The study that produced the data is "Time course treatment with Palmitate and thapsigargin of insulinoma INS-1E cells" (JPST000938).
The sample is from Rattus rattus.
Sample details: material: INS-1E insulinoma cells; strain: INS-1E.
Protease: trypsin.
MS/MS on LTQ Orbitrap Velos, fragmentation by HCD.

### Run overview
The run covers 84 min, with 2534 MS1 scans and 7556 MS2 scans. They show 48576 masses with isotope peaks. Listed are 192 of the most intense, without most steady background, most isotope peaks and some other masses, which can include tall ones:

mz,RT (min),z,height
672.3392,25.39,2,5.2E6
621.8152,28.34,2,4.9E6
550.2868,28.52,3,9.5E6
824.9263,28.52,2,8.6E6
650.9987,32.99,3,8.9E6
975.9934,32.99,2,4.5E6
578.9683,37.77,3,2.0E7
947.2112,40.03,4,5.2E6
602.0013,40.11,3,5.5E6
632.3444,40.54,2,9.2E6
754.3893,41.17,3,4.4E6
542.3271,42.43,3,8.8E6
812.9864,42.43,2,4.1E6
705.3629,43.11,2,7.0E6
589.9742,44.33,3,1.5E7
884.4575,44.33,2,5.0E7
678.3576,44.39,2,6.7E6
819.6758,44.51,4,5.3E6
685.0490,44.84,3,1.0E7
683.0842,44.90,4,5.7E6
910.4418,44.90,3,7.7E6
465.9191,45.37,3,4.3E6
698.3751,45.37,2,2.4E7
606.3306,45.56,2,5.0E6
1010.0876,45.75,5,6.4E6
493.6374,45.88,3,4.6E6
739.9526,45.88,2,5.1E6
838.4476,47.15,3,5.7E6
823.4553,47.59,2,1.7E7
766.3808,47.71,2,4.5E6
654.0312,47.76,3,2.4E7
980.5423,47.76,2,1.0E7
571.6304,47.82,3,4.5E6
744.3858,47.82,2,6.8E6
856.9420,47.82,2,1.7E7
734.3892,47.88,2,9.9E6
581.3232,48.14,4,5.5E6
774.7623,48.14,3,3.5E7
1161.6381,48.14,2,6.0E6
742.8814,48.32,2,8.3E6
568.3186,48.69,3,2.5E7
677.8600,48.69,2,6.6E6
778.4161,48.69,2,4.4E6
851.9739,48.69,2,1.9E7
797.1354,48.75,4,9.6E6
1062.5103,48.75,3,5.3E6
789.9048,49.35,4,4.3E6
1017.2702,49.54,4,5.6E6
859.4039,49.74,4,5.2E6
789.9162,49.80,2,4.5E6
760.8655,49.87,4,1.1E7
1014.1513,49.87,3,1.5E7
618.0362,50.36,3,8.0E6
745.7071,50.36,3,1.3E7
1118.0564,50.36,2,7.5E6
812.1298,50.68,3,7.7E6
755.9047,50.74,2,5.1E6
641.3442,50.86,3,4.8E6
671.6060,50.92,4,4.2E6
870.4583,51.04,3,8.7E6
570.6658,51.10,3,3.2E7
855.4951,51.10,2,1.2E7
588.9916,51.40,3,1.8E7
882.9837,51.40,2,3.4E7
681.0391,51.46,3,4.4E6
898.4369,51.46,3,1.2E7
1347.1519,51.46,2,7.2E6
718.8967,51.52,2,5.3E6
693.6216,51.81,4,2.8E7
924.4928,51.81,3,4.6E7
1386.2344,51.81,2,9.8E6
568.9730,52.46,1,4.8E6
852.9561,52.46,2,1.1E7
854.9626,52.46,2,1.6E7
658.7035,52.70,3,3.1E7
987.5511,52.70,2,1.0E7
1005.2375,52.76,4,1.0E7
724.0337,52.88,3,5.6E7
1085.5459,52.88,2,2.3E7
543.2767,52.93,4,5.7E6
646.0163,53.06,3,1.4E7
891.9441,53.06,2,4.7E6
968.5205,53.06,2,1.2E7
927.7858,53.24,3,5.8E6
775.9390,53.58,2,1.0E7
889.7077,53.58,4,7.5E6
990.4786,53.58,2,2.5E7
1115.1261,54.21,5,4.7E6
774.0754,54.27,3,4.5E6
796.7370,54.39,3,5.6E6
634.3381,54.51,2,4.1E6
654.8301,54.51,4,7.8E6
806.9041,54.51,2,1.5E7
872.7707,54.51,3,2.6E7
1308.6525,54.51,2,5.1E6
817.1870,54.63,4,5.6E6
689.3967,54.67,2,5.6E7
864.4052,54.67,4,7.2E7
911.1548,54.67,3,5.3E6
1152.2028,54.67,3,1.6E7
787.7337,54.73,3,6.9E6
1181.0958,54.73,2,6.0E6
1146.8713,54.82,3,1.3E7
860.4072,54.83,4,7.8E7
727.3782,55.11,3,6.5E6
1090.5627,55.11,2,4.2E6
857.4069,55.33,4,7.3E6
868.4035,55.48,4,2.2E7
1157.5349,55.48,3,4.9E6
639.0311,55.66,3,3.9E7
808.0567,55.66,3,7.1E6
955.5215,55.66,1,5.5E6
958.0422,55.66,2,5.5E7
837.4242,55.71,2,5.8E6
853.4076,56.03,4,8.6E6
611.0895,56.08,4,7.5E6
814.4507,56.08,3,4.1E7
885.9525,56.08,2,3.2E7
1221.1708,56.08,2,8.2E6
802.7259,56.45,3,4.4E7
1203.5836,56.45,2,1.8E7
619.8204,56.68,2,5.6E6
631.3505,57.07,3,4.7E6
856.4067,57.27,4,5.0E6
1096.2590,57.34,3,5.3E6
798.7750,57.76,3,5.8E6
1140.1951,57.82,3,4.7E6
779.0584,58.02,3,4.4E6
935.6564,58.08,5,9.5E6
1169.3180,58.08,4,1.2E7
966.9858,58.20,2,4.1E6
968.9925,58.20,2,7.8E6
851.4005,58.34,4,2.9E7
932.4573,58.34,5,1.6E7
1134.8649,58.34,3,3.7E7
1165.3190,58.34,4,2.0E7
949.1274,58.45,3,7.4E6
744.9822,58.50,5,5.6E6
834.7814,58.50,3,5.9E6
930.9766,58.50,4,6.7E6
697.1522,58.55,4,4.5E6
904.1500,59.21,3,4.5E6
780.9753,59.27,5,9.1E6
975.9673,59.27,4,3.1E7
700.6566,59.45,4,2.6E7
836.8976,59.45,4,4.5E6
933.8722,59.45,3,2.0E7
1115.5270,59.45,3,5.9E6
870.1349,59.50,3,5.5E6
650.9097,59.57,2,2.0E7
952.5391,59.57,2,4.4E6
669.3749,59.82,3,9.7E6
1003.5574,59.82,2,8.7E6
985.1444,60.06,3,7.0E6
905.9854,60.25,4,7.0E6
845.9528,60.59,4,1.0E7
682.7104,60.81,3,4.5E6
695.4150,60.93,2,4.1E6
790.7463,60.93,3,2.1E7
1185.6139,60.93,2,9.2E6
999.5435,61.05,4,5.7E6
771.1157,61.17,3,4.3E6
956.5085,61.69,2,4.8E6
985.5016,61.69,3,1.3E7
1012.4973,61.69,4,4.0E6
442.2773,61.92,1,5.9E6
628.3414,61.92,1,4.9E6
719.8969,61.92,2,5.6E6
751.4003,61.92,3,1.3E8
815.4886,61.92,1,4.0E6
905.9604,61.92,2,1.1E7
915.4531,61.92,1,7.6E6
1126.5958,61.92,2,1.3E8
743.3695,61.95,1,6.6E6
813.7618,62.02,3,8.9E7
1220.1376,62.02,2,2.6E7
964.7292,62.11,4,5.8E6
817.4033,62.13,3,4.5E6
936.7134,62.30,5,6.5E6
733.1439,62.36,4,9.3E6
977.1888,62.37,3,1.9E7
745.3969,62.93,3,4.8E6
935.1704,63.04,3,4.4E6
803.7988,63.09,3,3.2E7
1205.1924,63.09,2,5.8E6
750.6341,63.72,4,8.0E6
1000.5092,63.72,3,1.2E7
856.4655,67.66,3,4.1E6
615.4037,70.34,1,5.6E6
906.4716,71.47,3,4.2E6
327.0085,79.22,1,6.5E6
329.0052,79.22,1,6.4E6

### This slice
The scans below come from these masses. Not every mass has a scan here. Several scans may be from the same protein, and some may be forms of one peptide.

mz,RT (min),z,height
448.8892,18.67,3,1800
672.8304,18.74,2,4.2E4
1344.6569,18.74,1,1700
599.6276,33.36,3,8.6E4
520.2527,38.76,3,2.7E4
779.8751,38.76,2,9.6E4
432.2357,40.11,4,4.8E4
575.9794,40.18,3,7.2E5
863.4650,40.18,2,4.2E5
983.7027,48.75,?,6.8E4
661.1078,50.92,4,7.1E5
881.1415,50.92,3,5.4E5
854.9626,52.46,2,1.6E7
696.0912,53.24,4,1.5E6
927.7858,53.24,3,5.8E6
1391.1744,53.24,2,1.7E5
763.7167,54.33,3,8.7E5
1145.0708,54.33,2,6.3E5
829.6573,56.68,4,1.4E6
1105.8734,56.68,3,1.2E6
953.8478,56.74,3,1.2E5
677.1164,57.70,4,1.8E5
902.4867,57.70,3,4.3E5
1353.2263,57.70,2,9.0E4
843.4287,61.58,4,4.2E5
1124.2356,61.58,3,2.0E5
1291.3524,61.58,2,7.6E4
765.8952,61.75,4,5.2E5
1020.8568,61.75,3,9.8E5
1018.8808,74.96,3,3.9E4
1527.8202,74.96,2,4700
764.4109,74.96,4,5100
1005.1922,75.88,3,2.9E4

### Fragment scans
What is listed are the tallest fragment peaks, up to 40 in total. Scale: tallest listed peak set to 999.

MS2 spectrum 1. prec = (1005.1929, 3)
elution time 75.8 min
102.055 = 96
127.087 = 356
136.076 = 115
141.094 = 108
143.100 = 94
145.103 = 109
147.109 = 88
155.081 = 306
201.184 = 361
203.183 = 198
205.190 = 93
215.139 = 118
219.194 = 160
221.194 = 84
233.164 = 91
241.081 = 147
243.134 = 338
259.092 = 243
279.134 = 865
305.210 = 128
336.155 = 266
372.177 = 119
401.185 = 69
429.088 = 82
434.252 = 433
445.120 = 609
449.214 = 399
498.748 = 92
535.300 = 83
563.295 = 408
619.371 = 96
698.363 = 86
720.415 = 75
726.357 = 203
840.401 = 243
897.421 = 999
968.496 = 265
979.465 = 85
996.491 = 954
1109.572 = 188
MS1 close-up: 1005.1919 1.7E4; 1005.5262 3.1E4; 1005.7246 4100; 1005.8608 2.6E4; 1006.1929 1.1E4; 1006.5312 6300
Potential peptides:
- (itraq8)-EEYNGVIEEFLATGEK(itraq8)LFGPY [probable]
From: Aminopeptidase B (Rnpep, O09175, Rattus norvegicus)
Identified fragments:
- imm(E), 102.055
- int(GP-CO), 127.087
- imm(Y), 136.076
- int(GP), 155.081
- int(IE-CO), 215.139
- int(EE-H2O), 241.081
- int(IE), 243.134
- int(EE), 259.092
- y2+, 279.134
- tag ion, 305.210
- y3+, 336.155
- int(IEE), 372.177
- b1+, 434.252
- a2+, 535.300
- b2+, 563.295
- int(GEK(itraq8)), 619.371
- a3+, 698.363
- int(TGEK(itraq8)), 720.415
- b3+, 726.357
- b4+, 840.401
- b5+, 897.421
- a6+, 968.496
- b6-NH3+, 979.465
- b6+, 996.491
- b7+, 1109.572

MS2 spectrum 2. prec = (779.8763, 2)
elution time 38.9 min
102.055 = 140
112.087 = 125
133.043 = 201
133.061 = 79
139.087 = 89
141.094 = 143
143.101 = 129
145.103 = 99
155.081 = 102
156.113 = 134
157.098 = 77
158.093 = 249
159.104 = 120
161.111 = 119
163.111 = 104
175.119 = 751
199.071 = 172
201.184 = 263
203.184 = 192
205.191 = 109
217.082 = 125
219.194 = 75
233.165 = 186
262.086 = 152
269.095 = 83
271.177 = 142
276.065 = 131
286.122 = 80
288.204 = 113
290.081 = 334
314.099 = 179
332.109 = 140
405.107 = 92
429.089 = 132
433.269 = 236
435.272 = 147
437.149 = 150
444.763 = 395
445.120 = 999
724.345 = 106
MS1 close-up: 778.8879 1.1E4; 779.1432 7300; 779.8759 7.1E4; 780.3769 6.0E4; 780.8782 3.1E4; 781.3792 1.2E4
Potential peptides:
- (itraq8)-QATDDC(cam)EFLR [confident]
From: Huntingtin interacting protein 1 (Hip1, A0A8I6GA90, Rattus norvegicus)
Identified fragments:
- imm(E), 102.055
- imm(R-NH3), 112.087
- imm(C(cam)), 133.043
- y1-NH3+, 158.093
- y1+, 175.119
- y2-NH3+, 271.177
- y2+, 288.204
- int(TDD-H2O), 314.099
- int(TDD), 332.109
- int(DC(cam)E), 405.107
- b1+, 433.269
- y3+, 435.272
- int(C(cam)EF), 437.149
- y5+, 724.345

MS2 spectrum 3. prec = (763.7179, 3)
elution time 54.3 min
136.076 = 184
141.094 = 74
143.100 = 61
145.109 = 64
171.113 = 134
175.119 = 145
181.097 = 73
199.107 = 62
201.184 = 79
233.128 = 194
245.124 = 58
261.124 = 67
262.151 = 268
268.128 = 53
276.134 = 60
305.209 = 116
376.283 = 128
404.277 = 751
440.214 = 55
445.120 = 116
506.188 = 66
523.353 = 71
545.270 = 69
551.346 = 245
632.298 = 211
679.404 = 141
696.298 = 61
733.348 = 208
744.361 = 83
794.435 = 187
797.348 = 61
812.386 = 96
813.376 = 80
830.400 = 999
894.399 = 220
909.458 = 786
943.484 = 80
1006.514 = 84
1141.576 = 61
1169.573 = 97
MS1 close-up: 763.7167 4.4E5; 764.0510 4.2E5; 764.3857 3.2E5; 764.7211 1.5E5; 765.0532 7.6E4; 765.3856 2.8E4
Potential peptides:
- (itraq8)-VFQDDPYLIPTSAM(ox)ESR [confident]
From: Small ribosomal subunit protein mS39 (Ptcd3, A0A8I6ANU2, Rattus norvegicus)
Identified fragments:
- imm(Y), 136.076
- int(PT-CO), 171.113
- y1+, 175.119
- int(PT-H2O), 181.097
- int(PT), 199.107
- int(PY-CO), 233.128
- y2-NH3+, 245.124
- int(PY), 261.124
- y2+, 262.151
- int(FQ), 276.134
- tag ion, 305.209
- a1+, 376.283
- b1+, 404.277
- int(FQDD), 506.188
- a2+, 523.353
- y5-CH4SO+, 545.270
- b2+, 551.346
- y6-CH4SO+, 632.298
- b3+, 679.404
- y6+, 696.298
- y7-CH4SO+, 733.348
- b4+, 794.435
- y7+, 797.348
- y8-CH4SO+, 830.400
- y8+, 894.399
- b5+, 909.458
- y9-CH4SO+, 943.484
- b6+, 1006.514
- a7+, 1141.576
- b7+, 1169.573

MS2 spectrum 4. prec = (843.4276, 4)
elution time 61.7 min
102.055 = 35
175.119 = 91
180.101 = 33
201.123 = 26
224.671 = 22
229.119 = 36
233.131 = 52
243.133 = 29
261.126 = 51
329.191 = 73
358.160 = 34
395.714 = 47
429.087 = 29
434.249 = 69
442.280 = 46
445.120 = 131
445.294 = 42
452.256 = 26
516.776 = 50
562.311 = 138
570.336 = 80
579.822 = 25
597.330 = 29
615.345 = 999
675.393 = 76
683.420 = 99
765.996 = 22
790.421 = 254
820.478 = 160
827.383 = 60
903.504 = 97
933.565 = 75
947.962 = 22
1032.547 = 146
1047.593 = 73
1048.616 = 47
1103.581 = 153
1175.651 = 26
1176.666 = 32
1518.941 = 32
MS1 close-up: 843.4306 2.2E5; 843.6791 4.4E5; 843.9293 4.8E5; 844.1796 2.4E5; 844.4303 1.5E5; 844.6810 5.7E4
Potential peptides:
- (itraq8)-EQIDLEALM(ox)LC(cam)SDEDLQNIHLQLGPR [confident]
From: Anks4b protein (Anks4b, A0A9K3Y7E7, Rattus norvegicus)
Identified fragments:
- imm(E), 102.055
- y1+, 175.119
- int(ID-CO), 201.123
- int(ID), 229.119
- int(LM(ox)-CO), 233.131
- int(LE), 243.133
- int(LM(ox)), 261.126
- y3+, 329.191
- int(DLE), 358.160
- b1+, 434.249
- y4+, 442.280
- b2+, 562.311
- y5+, 570.336
- y10-NH3++, 579.822
- b3+, 675.393
- y6+, 683.420
- b4+, 790.421
- y7+, 820.478
- b5+, 903.504
- y8+, 933.565
- y16++, 947.962
- b6+, 1032.547
- y9+, 1047.593
- b7+, 1103.581
- y10+, 1175.651
- y10+ isotope, 1176.666

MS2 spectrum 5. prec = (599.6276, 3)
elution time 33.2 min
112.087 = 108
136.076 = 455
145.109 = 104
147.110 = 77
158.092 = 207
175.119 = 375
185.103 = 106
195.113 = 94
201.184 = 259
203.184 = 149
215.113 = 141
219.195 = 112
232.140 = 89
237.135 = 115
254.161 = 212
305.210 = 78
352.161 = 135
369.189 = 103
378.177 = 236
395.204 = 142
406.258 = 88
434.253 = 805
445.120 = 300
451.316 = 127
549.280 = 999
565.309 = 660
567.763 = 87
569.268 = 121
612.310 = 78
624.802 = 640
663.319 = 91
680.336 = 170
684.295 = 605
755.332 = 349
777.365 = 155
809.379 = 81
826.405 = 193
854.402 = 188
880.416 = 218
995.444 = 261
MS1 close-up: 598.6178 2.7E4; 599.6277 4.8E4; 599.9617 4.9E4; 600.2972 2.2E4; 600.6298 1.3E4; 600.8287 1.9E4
Potential peptides:
- (itraq8)-EDPRDAEDAVYGR [confident]
From: Serine/arginine-rich splicing factor 1 (Srsf1, A0A8I6GMR8, Rattus norvegicus)
Identified fragments:
- imm(R-NH3), 112.087
- imm(Y), 136.076
- y1-NH3+, 158.092
- y1+, 175.119
- y2-NH3+, 215.113
- y2+, 232.140
- int(PR), 254.161
- tag ion, 305.210
- int(DPR), 369.189
- y3-NH3+, 378.177
- y3+, 395.204
- a1+, 406.258
- b1+, 434.253
- b2+, 549.280
- y5+, 565.309
- y10-NH3++, 567.763
- int(PRDAE), 569.268
- y11++, 624.802
- y6+, 680.336
- int(PRDAED), 684.295
- y7+, 809.379
- y8+, 880.416
- y9+, 995.444

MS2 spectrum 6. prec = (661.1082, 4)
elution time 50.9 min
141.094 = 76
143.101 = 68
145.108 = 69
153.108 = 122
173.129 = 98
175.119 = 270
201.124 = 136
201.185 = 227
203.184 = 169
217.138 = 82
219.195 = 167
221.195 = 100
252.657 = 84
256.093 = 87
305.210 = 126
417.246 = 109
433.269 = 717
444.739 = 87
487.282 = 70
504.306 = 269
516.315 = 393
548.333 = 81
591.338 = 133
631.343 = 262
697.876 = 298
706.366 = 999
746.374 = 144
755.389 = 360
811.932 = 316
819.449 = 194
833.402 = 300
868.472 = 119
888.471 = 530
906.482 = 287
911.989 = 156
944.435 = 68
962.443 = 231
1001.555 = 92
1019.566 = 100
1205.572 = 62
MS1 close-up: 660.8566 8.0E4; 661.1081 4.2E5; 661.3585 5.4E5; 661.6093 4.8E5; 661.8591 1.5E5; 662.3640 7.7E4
Potential peptides:
- (itraq8)-QASDLSLIDK(itraq8)ESDDVLER [confident]
From: Transcription initiation factor TFIID subunit 5 (Taf5, A6JHP4, Rattus norvegicus)
Identified fragments:
- int(LS-CO), 173.129
- y1+, 175.119
- int(LS), 201.124
- tag ion, 305.210
- y3+, 417.246
- b1+, 433.269
- b2-NH3+, 487.282
- b2+, 504.306
- y4+, 516.315
- int(DK(itraq8)), 548.333
- b3+, 591.338
- y5+, 631.343
- y9++, 697.876
- b4+, 706.366
- y6+, 746.374
- y10++, 755.389
- y11++, 811.932
- b5+, 819.449
- y7+, 833.402
- y12++, 868.472
- b6-H2O+, 888.471
- b6+, 906.482
- y13++, 911.989
- y8-H2O+, 944.435
- y8+, 962.443
- b7-H2O+, 1001.555
- b7+, 1019.566

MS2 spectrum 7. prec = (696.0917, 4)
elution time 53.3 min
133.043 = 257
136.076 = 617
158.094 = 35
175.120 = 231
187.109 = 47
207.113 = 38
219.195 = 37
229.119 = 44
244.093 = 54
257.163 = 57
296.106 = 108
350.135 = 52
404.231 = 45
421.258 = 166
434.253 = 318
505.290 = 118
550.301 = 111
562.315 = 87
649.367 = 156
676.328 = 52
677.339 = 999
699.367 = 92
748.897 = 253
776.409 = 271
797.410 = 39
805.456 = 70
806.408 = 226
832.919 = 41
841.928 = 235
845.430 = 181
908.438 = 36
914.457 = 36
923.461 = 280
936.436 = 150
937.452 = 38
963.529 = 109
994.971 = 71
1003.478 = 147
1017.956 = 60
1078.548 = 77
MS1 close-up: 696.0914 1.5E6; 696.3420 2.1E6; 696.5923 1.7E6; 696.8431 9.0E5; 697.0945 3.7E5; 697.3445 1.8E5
Potential peptides:
- (itraq8)-EAGDVC(cam)YADVYRDGTGVVEFVR [confident]
From: Serine/arginine-rich splicing factor 1 (Srsf1, A0A8I6GMR8, Rattus norvegicus)
Identified fragments:
- imm(C(cam)), 133.043
- imm(Y), 136.076
- y1-NH3+, 158.094
- y1+, 175.120
- int(VE), 229.119
- int(AGD), 244.093
- y2-NH3+, 257.163
- int(YAD), 350.135
- y3-NH3+, 404.231
- y3+, 421.258
- b1+, 434.253
- b2+, 505.290
- y4+, 550.301
- b3+, 562.315
- y5+, 649.367
- b4+, 677.339
- y12++, 699.367
- y13++, 748.897
- b5+, 776.409
- y14-H2O++, 797.410
- y7+, 805.456
- y14++, 806.408
- y15-H2O++, 832.919
- y15++, 841.928
- a6+, 908.438
- y16-H2O++, 914.457
- y16++, 923.461
- b6+, 936.436
- b6+ isotope, 937.452
- y9+, 963.529
- y17-NH3++, 994.971
- y17++, 1003.478
- y10+, 1078.548

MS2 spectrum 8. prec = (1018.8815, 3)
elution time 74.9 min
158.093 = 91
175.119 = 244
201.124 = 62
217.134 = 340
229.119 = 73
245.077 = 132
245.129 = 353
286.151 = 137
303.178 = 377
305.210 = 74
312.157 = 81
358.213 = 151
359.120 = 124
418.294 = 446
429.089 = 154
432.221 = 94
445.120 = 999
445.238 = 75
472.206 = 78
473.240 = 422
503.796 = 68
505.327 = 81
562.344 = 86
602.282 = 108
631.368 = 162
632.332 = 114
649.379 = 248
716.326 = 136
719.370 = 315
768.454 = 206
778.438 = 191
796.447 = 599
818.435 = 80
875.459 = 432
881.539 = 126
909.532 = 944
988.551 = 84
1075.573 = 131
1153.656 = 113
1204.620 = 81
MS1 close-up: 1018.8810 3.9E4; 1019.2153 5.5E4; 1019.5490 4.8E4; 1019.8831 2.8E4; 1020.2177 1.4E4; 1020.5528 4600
Potential peptides:
- (itraq8)-ISGSFLPFLDENLLESLGVSSLEQR [confident]
From: Deoxynucleoside triphosphate triphosphohydrolase SAMHD1 (Samhd1, D3Z898, Rattus norvegicus)
Identified fragments:
- y1-NH3+, 158.093
- y1+, 175.119
- int(SL), 201.124
- int(PF-CO), 217.134
- int(LD), 229.119
- int(DE), 245.077
- int(PF), 245.129
- y2-NH3+, 286.151
- y2+, 303.178
- tag ion, 305.210
- int(FLP), 358.213
- int(DEN), 359.120
- b1+, 418.294
- y3+, 432.221
- int(SFLP), 445.238
- int(LDEN), 472.206
- int(PFLD), 473.240
- b2+, 505.327
- b3+, 562.344
- int(PFLDE), 602.282
- b4-H2O+, 631.368
- y5+, 632.332
- b4+, 649.379
- int(PFLDEN), 716.326
- y6+, 719.370
- a5+, 768.454
- b5-H2O+, 778.438
- b5+, 796.447
- y7+, 818.435
- y8+, 875.459
- a6+, 881.539
- b6+, 909.532
- y9+, 988.551
- y10+, 1075.573
- b8+, 1153.656
- y11+, 1204.620

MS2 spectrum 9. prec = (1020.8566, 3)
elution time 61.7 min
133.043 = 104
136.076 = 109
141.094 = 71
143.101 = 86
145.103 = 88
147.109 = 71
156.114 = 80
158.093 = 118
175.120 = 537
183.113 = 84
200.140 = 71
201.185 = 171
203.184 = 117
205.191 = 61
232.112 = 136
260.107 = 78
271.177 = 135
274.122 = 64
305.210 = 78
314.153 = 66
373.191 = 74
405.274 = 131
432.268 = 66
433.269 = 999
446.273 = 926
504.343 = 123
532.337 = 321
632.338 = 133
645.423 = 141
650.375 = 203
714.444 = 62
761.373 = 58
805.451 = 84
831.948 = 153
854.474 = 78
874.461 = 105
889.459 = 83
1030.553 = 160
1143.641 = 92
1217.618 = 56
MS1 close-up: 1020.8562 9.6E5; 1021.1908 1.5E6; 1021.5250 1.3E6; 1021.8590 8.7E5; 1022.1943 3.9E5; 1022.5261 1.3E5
Potential peptides:
- (itraq8)-QVIC(cam)VYTDDFTDRLGVLEADSAIR [confident]
From: UPF0696 protein C11orf68 homolog (Bles03, Q566Q8, Rattus norvegicus)
Identified fragments:
- imm(C(cam)), 133.043
- imm(Y), 136.076
- y1-NH3+, 158.093
- y1+, 175.120
- int(C(cam)V-CO), 232.112
- int(C(cam)V), 260.107
- y2-NH3+, 271.177
- int(IC(cam)), 274.122
- tag ion, 305.210
- int(VIC(cam)), 373.191
- a1+, 405.274
- b1+, 433.269
- y4+, 446.273
- a2+, 504.343
- b2+, 532.337
- y6+, 632.338
- b3+, 645.423
- y12++, 650.375
- y7+, 761.373
- b4+, 805.451
- y15++, 831.948
- y8+, 874.461
- y16++, 889.459
- y10+, 1030.553
- y11+, 1143.641

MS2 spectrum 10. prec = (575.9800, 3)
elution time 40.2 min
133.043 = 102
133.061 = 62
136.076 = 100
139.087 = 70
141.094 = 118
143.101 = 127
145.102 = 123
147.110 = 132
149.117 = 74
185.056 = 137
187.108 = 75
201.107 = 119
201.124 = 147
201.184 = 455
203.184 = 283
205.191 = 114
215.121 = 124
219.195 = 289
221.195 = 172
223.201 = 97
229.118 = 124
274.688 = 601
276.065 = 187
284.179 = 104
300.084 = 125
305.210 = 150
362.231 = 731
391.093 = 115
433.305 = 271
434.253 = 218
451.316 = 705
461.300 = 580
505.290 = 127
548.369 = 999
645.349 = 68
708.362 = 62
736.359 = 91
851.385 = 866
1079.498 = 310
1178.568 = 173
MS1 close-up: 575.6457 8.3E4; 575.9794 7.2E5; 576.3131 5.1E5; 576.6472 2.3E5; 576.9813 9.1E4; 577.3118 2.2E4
Potential peptides:
- (itraq8)-GVDC(cam)DIDVPK(itraq8) [confident]
From: Tyrosine-protein phosphatase non-receptor type 11 (Ptpn11, P41499, Rattus norvegicus)
Identified fragments:
- imm(C(cam)), 133.043
- int(DI-CO), 201.124
- int(DI), 229.118
- y2++, 274.688
- int(DC(cam)), 276.065
- tag ion, 305.210
- b1+, 362.231
- int(DC(cam)D), 391.093
- a2+, 433.305
- y1+, 451.316
- b2+, 461.300
- y2+, 548.369
- a4+, 708.362
- b4+, 736.359
- b5+, 851.385
- b7+, 1079.498
- b8+, 1178.568

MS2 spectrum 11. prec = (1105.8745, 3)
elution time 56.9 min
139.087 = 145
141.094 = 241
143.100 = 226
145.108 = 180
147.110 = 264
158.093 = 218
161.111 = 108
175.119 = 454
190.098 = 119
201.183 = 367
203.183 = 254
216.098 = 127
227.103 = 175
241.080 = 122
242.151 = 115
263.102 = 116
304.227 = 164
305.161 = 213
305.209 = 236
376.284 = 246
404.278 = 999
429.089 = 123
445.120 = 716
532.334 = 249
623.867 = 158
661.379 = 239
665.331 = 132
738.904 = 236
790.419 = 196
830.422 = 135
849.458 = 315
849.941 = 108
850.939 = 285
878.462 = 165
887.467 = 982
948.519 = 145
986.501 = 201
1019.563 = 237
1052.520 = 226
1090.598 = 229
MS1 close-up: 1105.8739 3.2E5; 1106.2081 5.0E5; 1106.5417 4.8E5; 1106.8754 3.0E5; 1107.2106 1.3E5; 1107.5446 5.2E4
Potential peptides:
- (itraq8)-VQEEFDIDM(ox)DAPETERAAVAIQSQFR [confident]
From: Calmodulin regulator protein PCP4 (Pcp4, P63055, Rattus norvegicus)
Identified fragments:
- y1-NH3+, 158.093
- y1+, 175.119
- int(QS), 216.098
- int(PE), 227.103
- int(IQ), 242.151
- int(FD), 263.102
- y2-NH3+, 305.161
- tag ion, 305.209
- a1+, 376.284
- b1+, 404.278
- b2+, 532.334
- y11++, 623.867
- b3+, 661.379
- y5+, 665.331
- y13++, 738.904
- b4+, 790.419
- y7+, 849.458
- y16-H2O++, 878.462
- y16++, 887.467
- y8+, 948.519
- y9+, 1019.563
- b6+, 1052.520
- y10+, 1090.598

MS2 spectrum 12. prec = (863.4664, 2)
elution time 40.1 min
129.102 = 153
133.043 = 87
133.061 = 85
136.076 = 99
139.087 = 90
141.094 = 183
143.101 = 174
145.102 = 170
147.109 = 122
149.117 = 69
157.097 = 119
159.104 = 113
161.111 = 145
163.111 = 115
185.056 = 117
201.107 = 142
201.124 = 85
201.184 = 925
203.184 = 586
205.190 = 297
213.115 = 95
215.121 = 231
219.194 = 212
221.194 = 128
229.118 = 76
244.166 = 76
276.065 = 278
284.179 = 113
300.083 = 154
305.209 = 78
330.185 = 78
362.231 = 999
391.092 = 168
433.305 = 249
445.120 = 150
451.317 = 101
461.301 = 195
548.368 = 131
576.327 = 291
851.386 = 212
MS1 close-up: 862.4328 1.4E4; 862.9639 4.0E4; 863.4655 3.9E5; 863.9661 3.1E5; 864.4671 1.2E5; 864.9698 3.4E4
Same neutral mass as scan 10, at another charge and at about the same time. The peaks in common include scan 10's b1+, b2+, b5+, y1+ and y2+.
Potential peptides:
- (itraq8)-GVDC(cam)DIDVPK(itraq8) [confident]
From: Tyrosine-protein phosphatase non-receptor type 11 (Ptpn11, P41499, Rattus norvegicus)
Identified fragments:
- imm(C(cam)), 133.043
- tag ion, 305.209
- b1+, 362.231
- int(DC(cam)D), 391.092
- a2+, 433.305
- y1+, 451.317
- b2+, 461.301
- y2+, 548.368
- b3+, 576.327
- b5+, 851.386

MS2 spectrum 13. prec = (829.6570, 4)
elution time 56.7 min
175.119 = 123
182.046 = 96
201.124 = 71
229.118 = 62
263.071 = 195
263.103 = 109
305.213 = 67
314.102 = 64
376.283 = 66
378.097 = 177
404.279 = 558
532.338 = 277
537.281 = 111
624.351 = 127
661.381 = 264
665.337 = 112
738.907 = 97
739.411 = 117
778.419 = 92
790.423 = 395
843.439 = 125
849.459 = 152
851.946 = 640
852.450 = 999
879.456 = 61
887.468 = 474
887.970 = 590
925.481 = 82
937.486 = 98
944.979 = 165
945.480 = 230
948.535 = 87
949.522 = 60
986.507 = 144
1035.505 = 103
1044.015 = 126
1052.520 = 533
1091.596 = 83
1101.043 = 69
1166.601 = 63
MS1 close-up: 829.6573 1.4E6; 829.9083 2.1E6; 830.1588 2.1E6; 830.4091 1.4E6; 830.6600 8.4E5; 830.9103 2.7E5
The same neutral mass as scan 11, at another charge and at about the same time. The peaks in common include scan 11's b4+, b6+, y1+, y5+, y7+, y8+, y13++ and y16++.
Potential peptides:
- (itraq8)-VQEEFDIDM(ox)DAPETERAAVAIQSQFR [confident]
From: Calmodulin regulator protein PCP4 (Pcp4, P63055, Rattus norvegicus)
Identified fragments:
- y1+, 175.119
- int(DI-CO), 201.124
- int(DI), 229.118
- int(DM(ox)), 263.071
- int(FD), 263.103
- tag ion, 305.213
- a1+, 376.283
- int(DM(ox)D), 378.097
- b1+, 404.279
- b2+, 532.338
- y4+, 537.281
- b3+, 661.381
- y5+, 665.337
- y13++, 738.907
- y13++ isotope, 739.411
- y6+, 778.419
- b4+, 790.423
- y15-NH3++, 843.439
- y7+, 849.459
- y15++, 851.946
- y15++ isotope, 852.450
- y16++, 887.468
- y16++ isotope, 887.970
- b5+, 937.486
- y17++, 944.979
- y17++ isotope, 945.480
- y8+, 948.535
- b6-NH3+, 1035.505
- b6+, 1052.520

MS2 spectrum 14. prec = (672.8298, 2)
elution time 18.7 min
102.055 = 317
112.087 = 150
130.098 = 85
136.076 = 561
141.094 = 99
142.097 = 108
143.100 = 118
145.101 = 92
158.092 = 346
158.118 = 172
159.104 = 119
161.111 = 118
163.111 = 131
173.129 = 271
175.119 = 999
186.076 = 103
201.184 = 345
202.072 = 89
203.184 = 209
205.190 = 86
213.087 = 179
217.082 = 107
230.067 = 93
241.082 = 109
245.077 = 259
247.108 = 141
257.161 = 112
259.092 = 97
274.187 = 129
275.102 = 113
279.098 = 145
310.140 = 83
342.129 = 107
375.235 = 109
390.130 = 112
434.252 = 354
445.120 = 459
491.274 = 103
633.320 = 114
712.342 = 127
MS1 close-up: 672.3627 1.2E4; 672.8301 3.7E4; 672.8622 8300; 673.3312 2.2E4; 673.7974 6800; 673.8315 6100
Potential peptides:
- (itraq8)-EYDEETVR [confident]
From: NAD kinase 2, mitochondrial (Nadk2, Q1HCL7, Rattus norvegicus)
Identified fragments:
- imm(E), 102.055
- imm(R-NH3), 112.087
- imm(Y), 136.076
- y1-NH3+, 158.092
- y1+, 175.119
- y2-NH3+, 257.161
- y2+, 274.187
- y3+, 375.235
- b1+, 434.252
- y5+, 633.320
- b3+, 712.342

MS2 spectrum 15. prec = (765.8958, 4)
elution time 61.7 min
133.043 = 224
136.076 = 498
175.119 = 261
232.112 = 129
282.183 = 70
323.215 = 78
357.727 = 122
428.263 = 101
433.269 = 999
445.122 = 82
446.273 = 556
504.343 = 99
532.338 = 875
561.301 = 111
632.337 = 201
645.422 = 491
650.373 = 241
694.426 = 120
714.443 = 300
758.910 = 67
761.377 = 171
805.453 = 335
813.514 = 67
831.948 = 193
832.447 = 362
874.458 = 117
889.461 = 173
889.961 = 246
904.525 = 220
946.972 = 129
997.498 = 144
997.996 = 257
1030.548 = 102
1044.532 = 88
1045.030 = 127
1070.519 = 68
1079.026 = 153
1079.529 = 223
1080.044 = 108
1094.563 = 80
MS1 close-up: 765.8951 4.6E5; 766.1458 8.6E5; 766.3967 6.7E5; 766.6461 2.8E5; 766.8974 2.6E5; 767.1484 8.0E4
Same neutral mass as scan 9, in a different charge state and at about the same time. The peaks in common include scan 9's y4+, y6+, y7+, y8+, y10+, y12++, y15++ and y16++.
Potential peptides:
- (itraq8)-QVIC(cam)VYTDDFTDRLGVLEADSAIR [confident]
From: UPF0696 protein C11orf68 homolog (Bles03, Q566Q8, Rattus norvegicus)
Identified fragments:
- imm(C(cam)), 133.043
- imm(Y), 136.076
- y1+, 175.119
- y4-H2O+, 428.263
- b1+, 433.269
- y4+, 446.273
- a2+, 504.343
- b2+, 532.338
- y5+, 561.301
- y6+, 632.337
- b3+, 645.422
- y12++, 650.373
- y7+, 761.377
- b4+, 805.453
- y15++, 831.948
- y15++ isotope, 832.447
- y8+, 874.458
- y16++, 889.461
- y16++ isotope, 889.961
- b5+, 904.525
- y17++, 946.972
- y18++, 997.498
- y18++ isotope, 997.996
- y10+, 1030.548
- b15++, 1044.532
- b15++ isotope, 1045.030
- y19-NH3++, 1070.519
- y19++, 1079.026
- y19++ isotope, 1079.529
- y19++ 2nd isotope, 1080.044

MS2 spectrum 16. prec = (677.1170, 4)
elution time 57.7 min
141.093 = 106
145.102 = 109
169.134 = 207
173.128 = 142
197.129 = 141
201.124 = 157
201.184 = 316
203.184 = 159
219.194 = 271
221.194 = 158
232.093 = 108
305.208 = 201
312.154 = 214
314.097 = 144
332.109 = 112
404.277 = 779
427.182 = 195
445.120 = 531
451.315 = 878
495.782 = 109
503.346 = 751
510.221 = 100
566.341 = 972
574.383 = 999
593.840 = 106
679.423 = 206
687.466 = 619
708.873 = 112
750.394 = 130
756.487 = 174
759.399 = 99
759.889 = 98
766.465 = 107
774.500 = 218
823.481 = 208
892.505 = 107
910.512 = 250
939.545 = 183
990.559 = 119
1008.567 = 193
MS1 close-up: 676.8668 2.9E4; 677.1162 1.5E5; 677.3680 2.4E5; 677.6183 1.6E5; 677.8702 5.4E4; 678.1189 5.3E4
Potential peptides:
- (itraq8)-VVALSM(ox)SPVDDTFISGSLDK(itraq8) [confident]
From: WD repeat-containing protein 82 (Wdr82, M0R565, Rattus norvegicus)
Identified fragments:
- int(PV-CO), 169.134
- int(LS-CO), 173.128
- int(PV), 197.129
- int(LS), 201.124
- int(SGS), 232.093
- tag ion, 305.208
- int(PVD), 312.154
- int(DDT-H2O), 314.097
- int(DDT), 332.109
- b1+, 404.277
- int(PVDD), 427.182
- y1+, 451.315
- b2+, 503.346
- y2+, 566.341
- b3+, 574.383
- y3+, 679.423
- b4+, 687.466
- b5-H2O+, 756.487
- y4+, 766.465
- b5+, 774.500
- y5+, 823.481
- y6-H2O+, 892.505
- y6+, 910.512
- b7-H2O+, 990.559
- b7+, 1008.567

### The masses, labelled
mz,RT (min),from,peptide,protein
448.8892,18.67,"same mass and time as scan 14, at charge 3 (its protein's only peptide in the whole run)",(itraq8)-EYDEETVR,Nadk2 (rests on one peptide)
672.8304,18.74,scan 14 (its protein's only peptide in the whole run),(itraq8)-EYDEETVR,Nadk2 (rests on one peptide)
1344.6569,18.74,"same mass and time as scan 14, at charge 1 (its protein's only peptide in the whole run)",(itraq8)-EYDEETVR,Nadk2 (rests on one peptide)
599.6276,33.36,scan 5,(itraq8)-EDPRDAEDAVYGR,Srsf1
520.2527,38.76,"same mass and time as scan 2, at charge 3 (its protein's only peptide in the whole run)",(itraq8)-QATDDC(cam)EFLR,Hip1 (rests on one peptide)
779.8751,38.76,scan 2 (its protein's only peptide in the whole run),(itraq8)-QATDDC(cam)EFLR,Hip1 (rests on one peptide)
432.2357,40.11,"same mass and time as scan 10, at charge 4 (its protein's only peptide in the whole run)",(itraq8)-GVDC(cam)DIDVPK(itraq8),Ptpn11 (rests on one peptide)
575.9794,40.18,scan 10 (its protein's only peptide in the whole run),(itraq8)-GVDC(cam)DIDVPK(itraq8),Ptpn11 (rests on one peptide)
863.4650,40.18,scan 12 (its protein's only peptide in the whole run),(itraq8)-GVDC(cam)DIDVPK(itraq8),Ptpn11 (rests on one peptide)
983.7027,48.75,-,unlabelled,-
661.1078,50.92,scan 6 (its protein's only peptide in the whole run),(itraq8)-QASDLSLIDK(itraq8)ESDDVLER,Taf5 (rests on one peptide)
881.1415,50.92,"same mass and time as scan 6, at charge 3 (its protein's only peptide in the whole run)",(itraq8)-QASDLSLIDK(itraq8)ESDDVLER,Taf5 (rests on one peptide)
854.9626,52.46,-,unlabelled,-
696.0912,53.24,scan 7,(itraq8)-EAGDVC(cam)YADVYRDGTGVVEFVR,Srsf1
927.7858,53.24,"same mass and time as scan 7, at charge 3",(itraq8)-EAGDVC(cam)YADVYRDGTGVVEFVR,Srsf1
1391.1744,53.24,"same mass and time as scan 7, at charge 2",(itraq8)-EAGDVC(cam)YADVYRDGTGVVEFVR,Srsf1
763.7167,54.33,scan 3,(itraq8)-VFQDDPYLIPTSAM(ox)ESR,Ptcd3
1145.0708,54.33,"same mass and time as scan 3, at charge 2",(itraq8)-VFQDDPYLIPTSAM(ox)ESR,Ptcd3
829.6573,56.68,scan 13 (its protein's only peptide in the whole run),(itraq8)-VQEEFDIDM(ox)DAPETERAAVAIQSQFR,Pcp4 (rests on one peptide)
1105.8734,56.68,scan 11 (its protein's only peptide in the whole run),(itraq8)-VQEEFDIDM(ox)DAPETERAAVAIQSQFR,Pcp4 (rests on one peptide)
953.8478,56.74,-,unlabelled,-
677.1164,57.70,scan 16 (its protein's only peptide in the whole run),(itraq8)-VVALSM(ox)SPVDDTFISGSLDK(itraq8),Wdr82 (rests on one peptide)
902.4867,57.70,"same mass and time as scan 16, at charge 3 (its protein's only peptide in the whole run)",(itraq8)-VVALSM(ox)SPVDDTFISGSLDK(itraq8),Wdr82 (rests on one peptide)
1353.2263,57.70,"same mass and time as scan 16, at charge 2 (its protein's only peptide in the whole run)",(itraq8)-VVALSM(ox)SPVDDTFISGSLDK(itraq8),Wdr82 (rests on one peptide)
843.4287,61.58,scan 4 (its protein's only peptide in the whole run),(itraq8)-EQIDLEALM(ox)LC(cam)SDEDLQNIHLQLGPR,Anks4b (rests on one peptide)
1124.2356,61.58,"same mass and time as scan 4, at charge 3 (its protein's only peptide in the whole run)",(itraq8)-EQIDLEALM(ox)LC(cam)SDEDLQNIHLQLGPR,Anks4b (rests on one peptide)
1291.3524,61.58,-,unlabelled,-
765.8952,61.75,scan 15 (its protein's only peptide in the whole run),(itraq8)-QVIC(cam)VYTDDFTDRLGVLEADSAIR,Bles03 (rests on one peptide)
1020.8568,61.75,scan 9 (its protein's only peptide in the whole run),(itraq8)-QVIC(cam)VYTDDFTDRLGVLEADSAIR,Bles03 (rests on one peptide)
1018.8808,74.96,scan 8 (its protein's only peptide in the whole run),(itraq8)-ISGSFLPFLDENLLESLGVSSLEQR,Samhd1 (rests on one peptide)
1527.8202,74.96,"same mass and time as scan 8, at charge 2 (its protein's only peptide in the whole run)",(itraq8)-ISGSFLPFLDENLLESLGVSSLEQR,Samhd1 (rests on one peptide)
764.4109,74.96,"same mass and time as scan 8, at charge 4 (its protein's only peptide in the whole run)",(itraq8)-ISGSFLPFLDENLLESLGVSSLEQR,Samhd1 (rests on one peptide)
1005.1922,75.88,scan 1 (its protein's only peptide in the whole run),(itraq8)-EEYNGVIEEFLATGEK(itraq8)LFGPY,Rnpep (rests on one peptide)

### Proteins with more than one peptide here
- Scans 5 and 7: 2 peptides of Serine/arginine-rich splicing factor 1 (Srsf1, A0A8I6GMR8, Rattus norvegicus). These scans cover residues 62-74 and 143-164 of its 253 residues.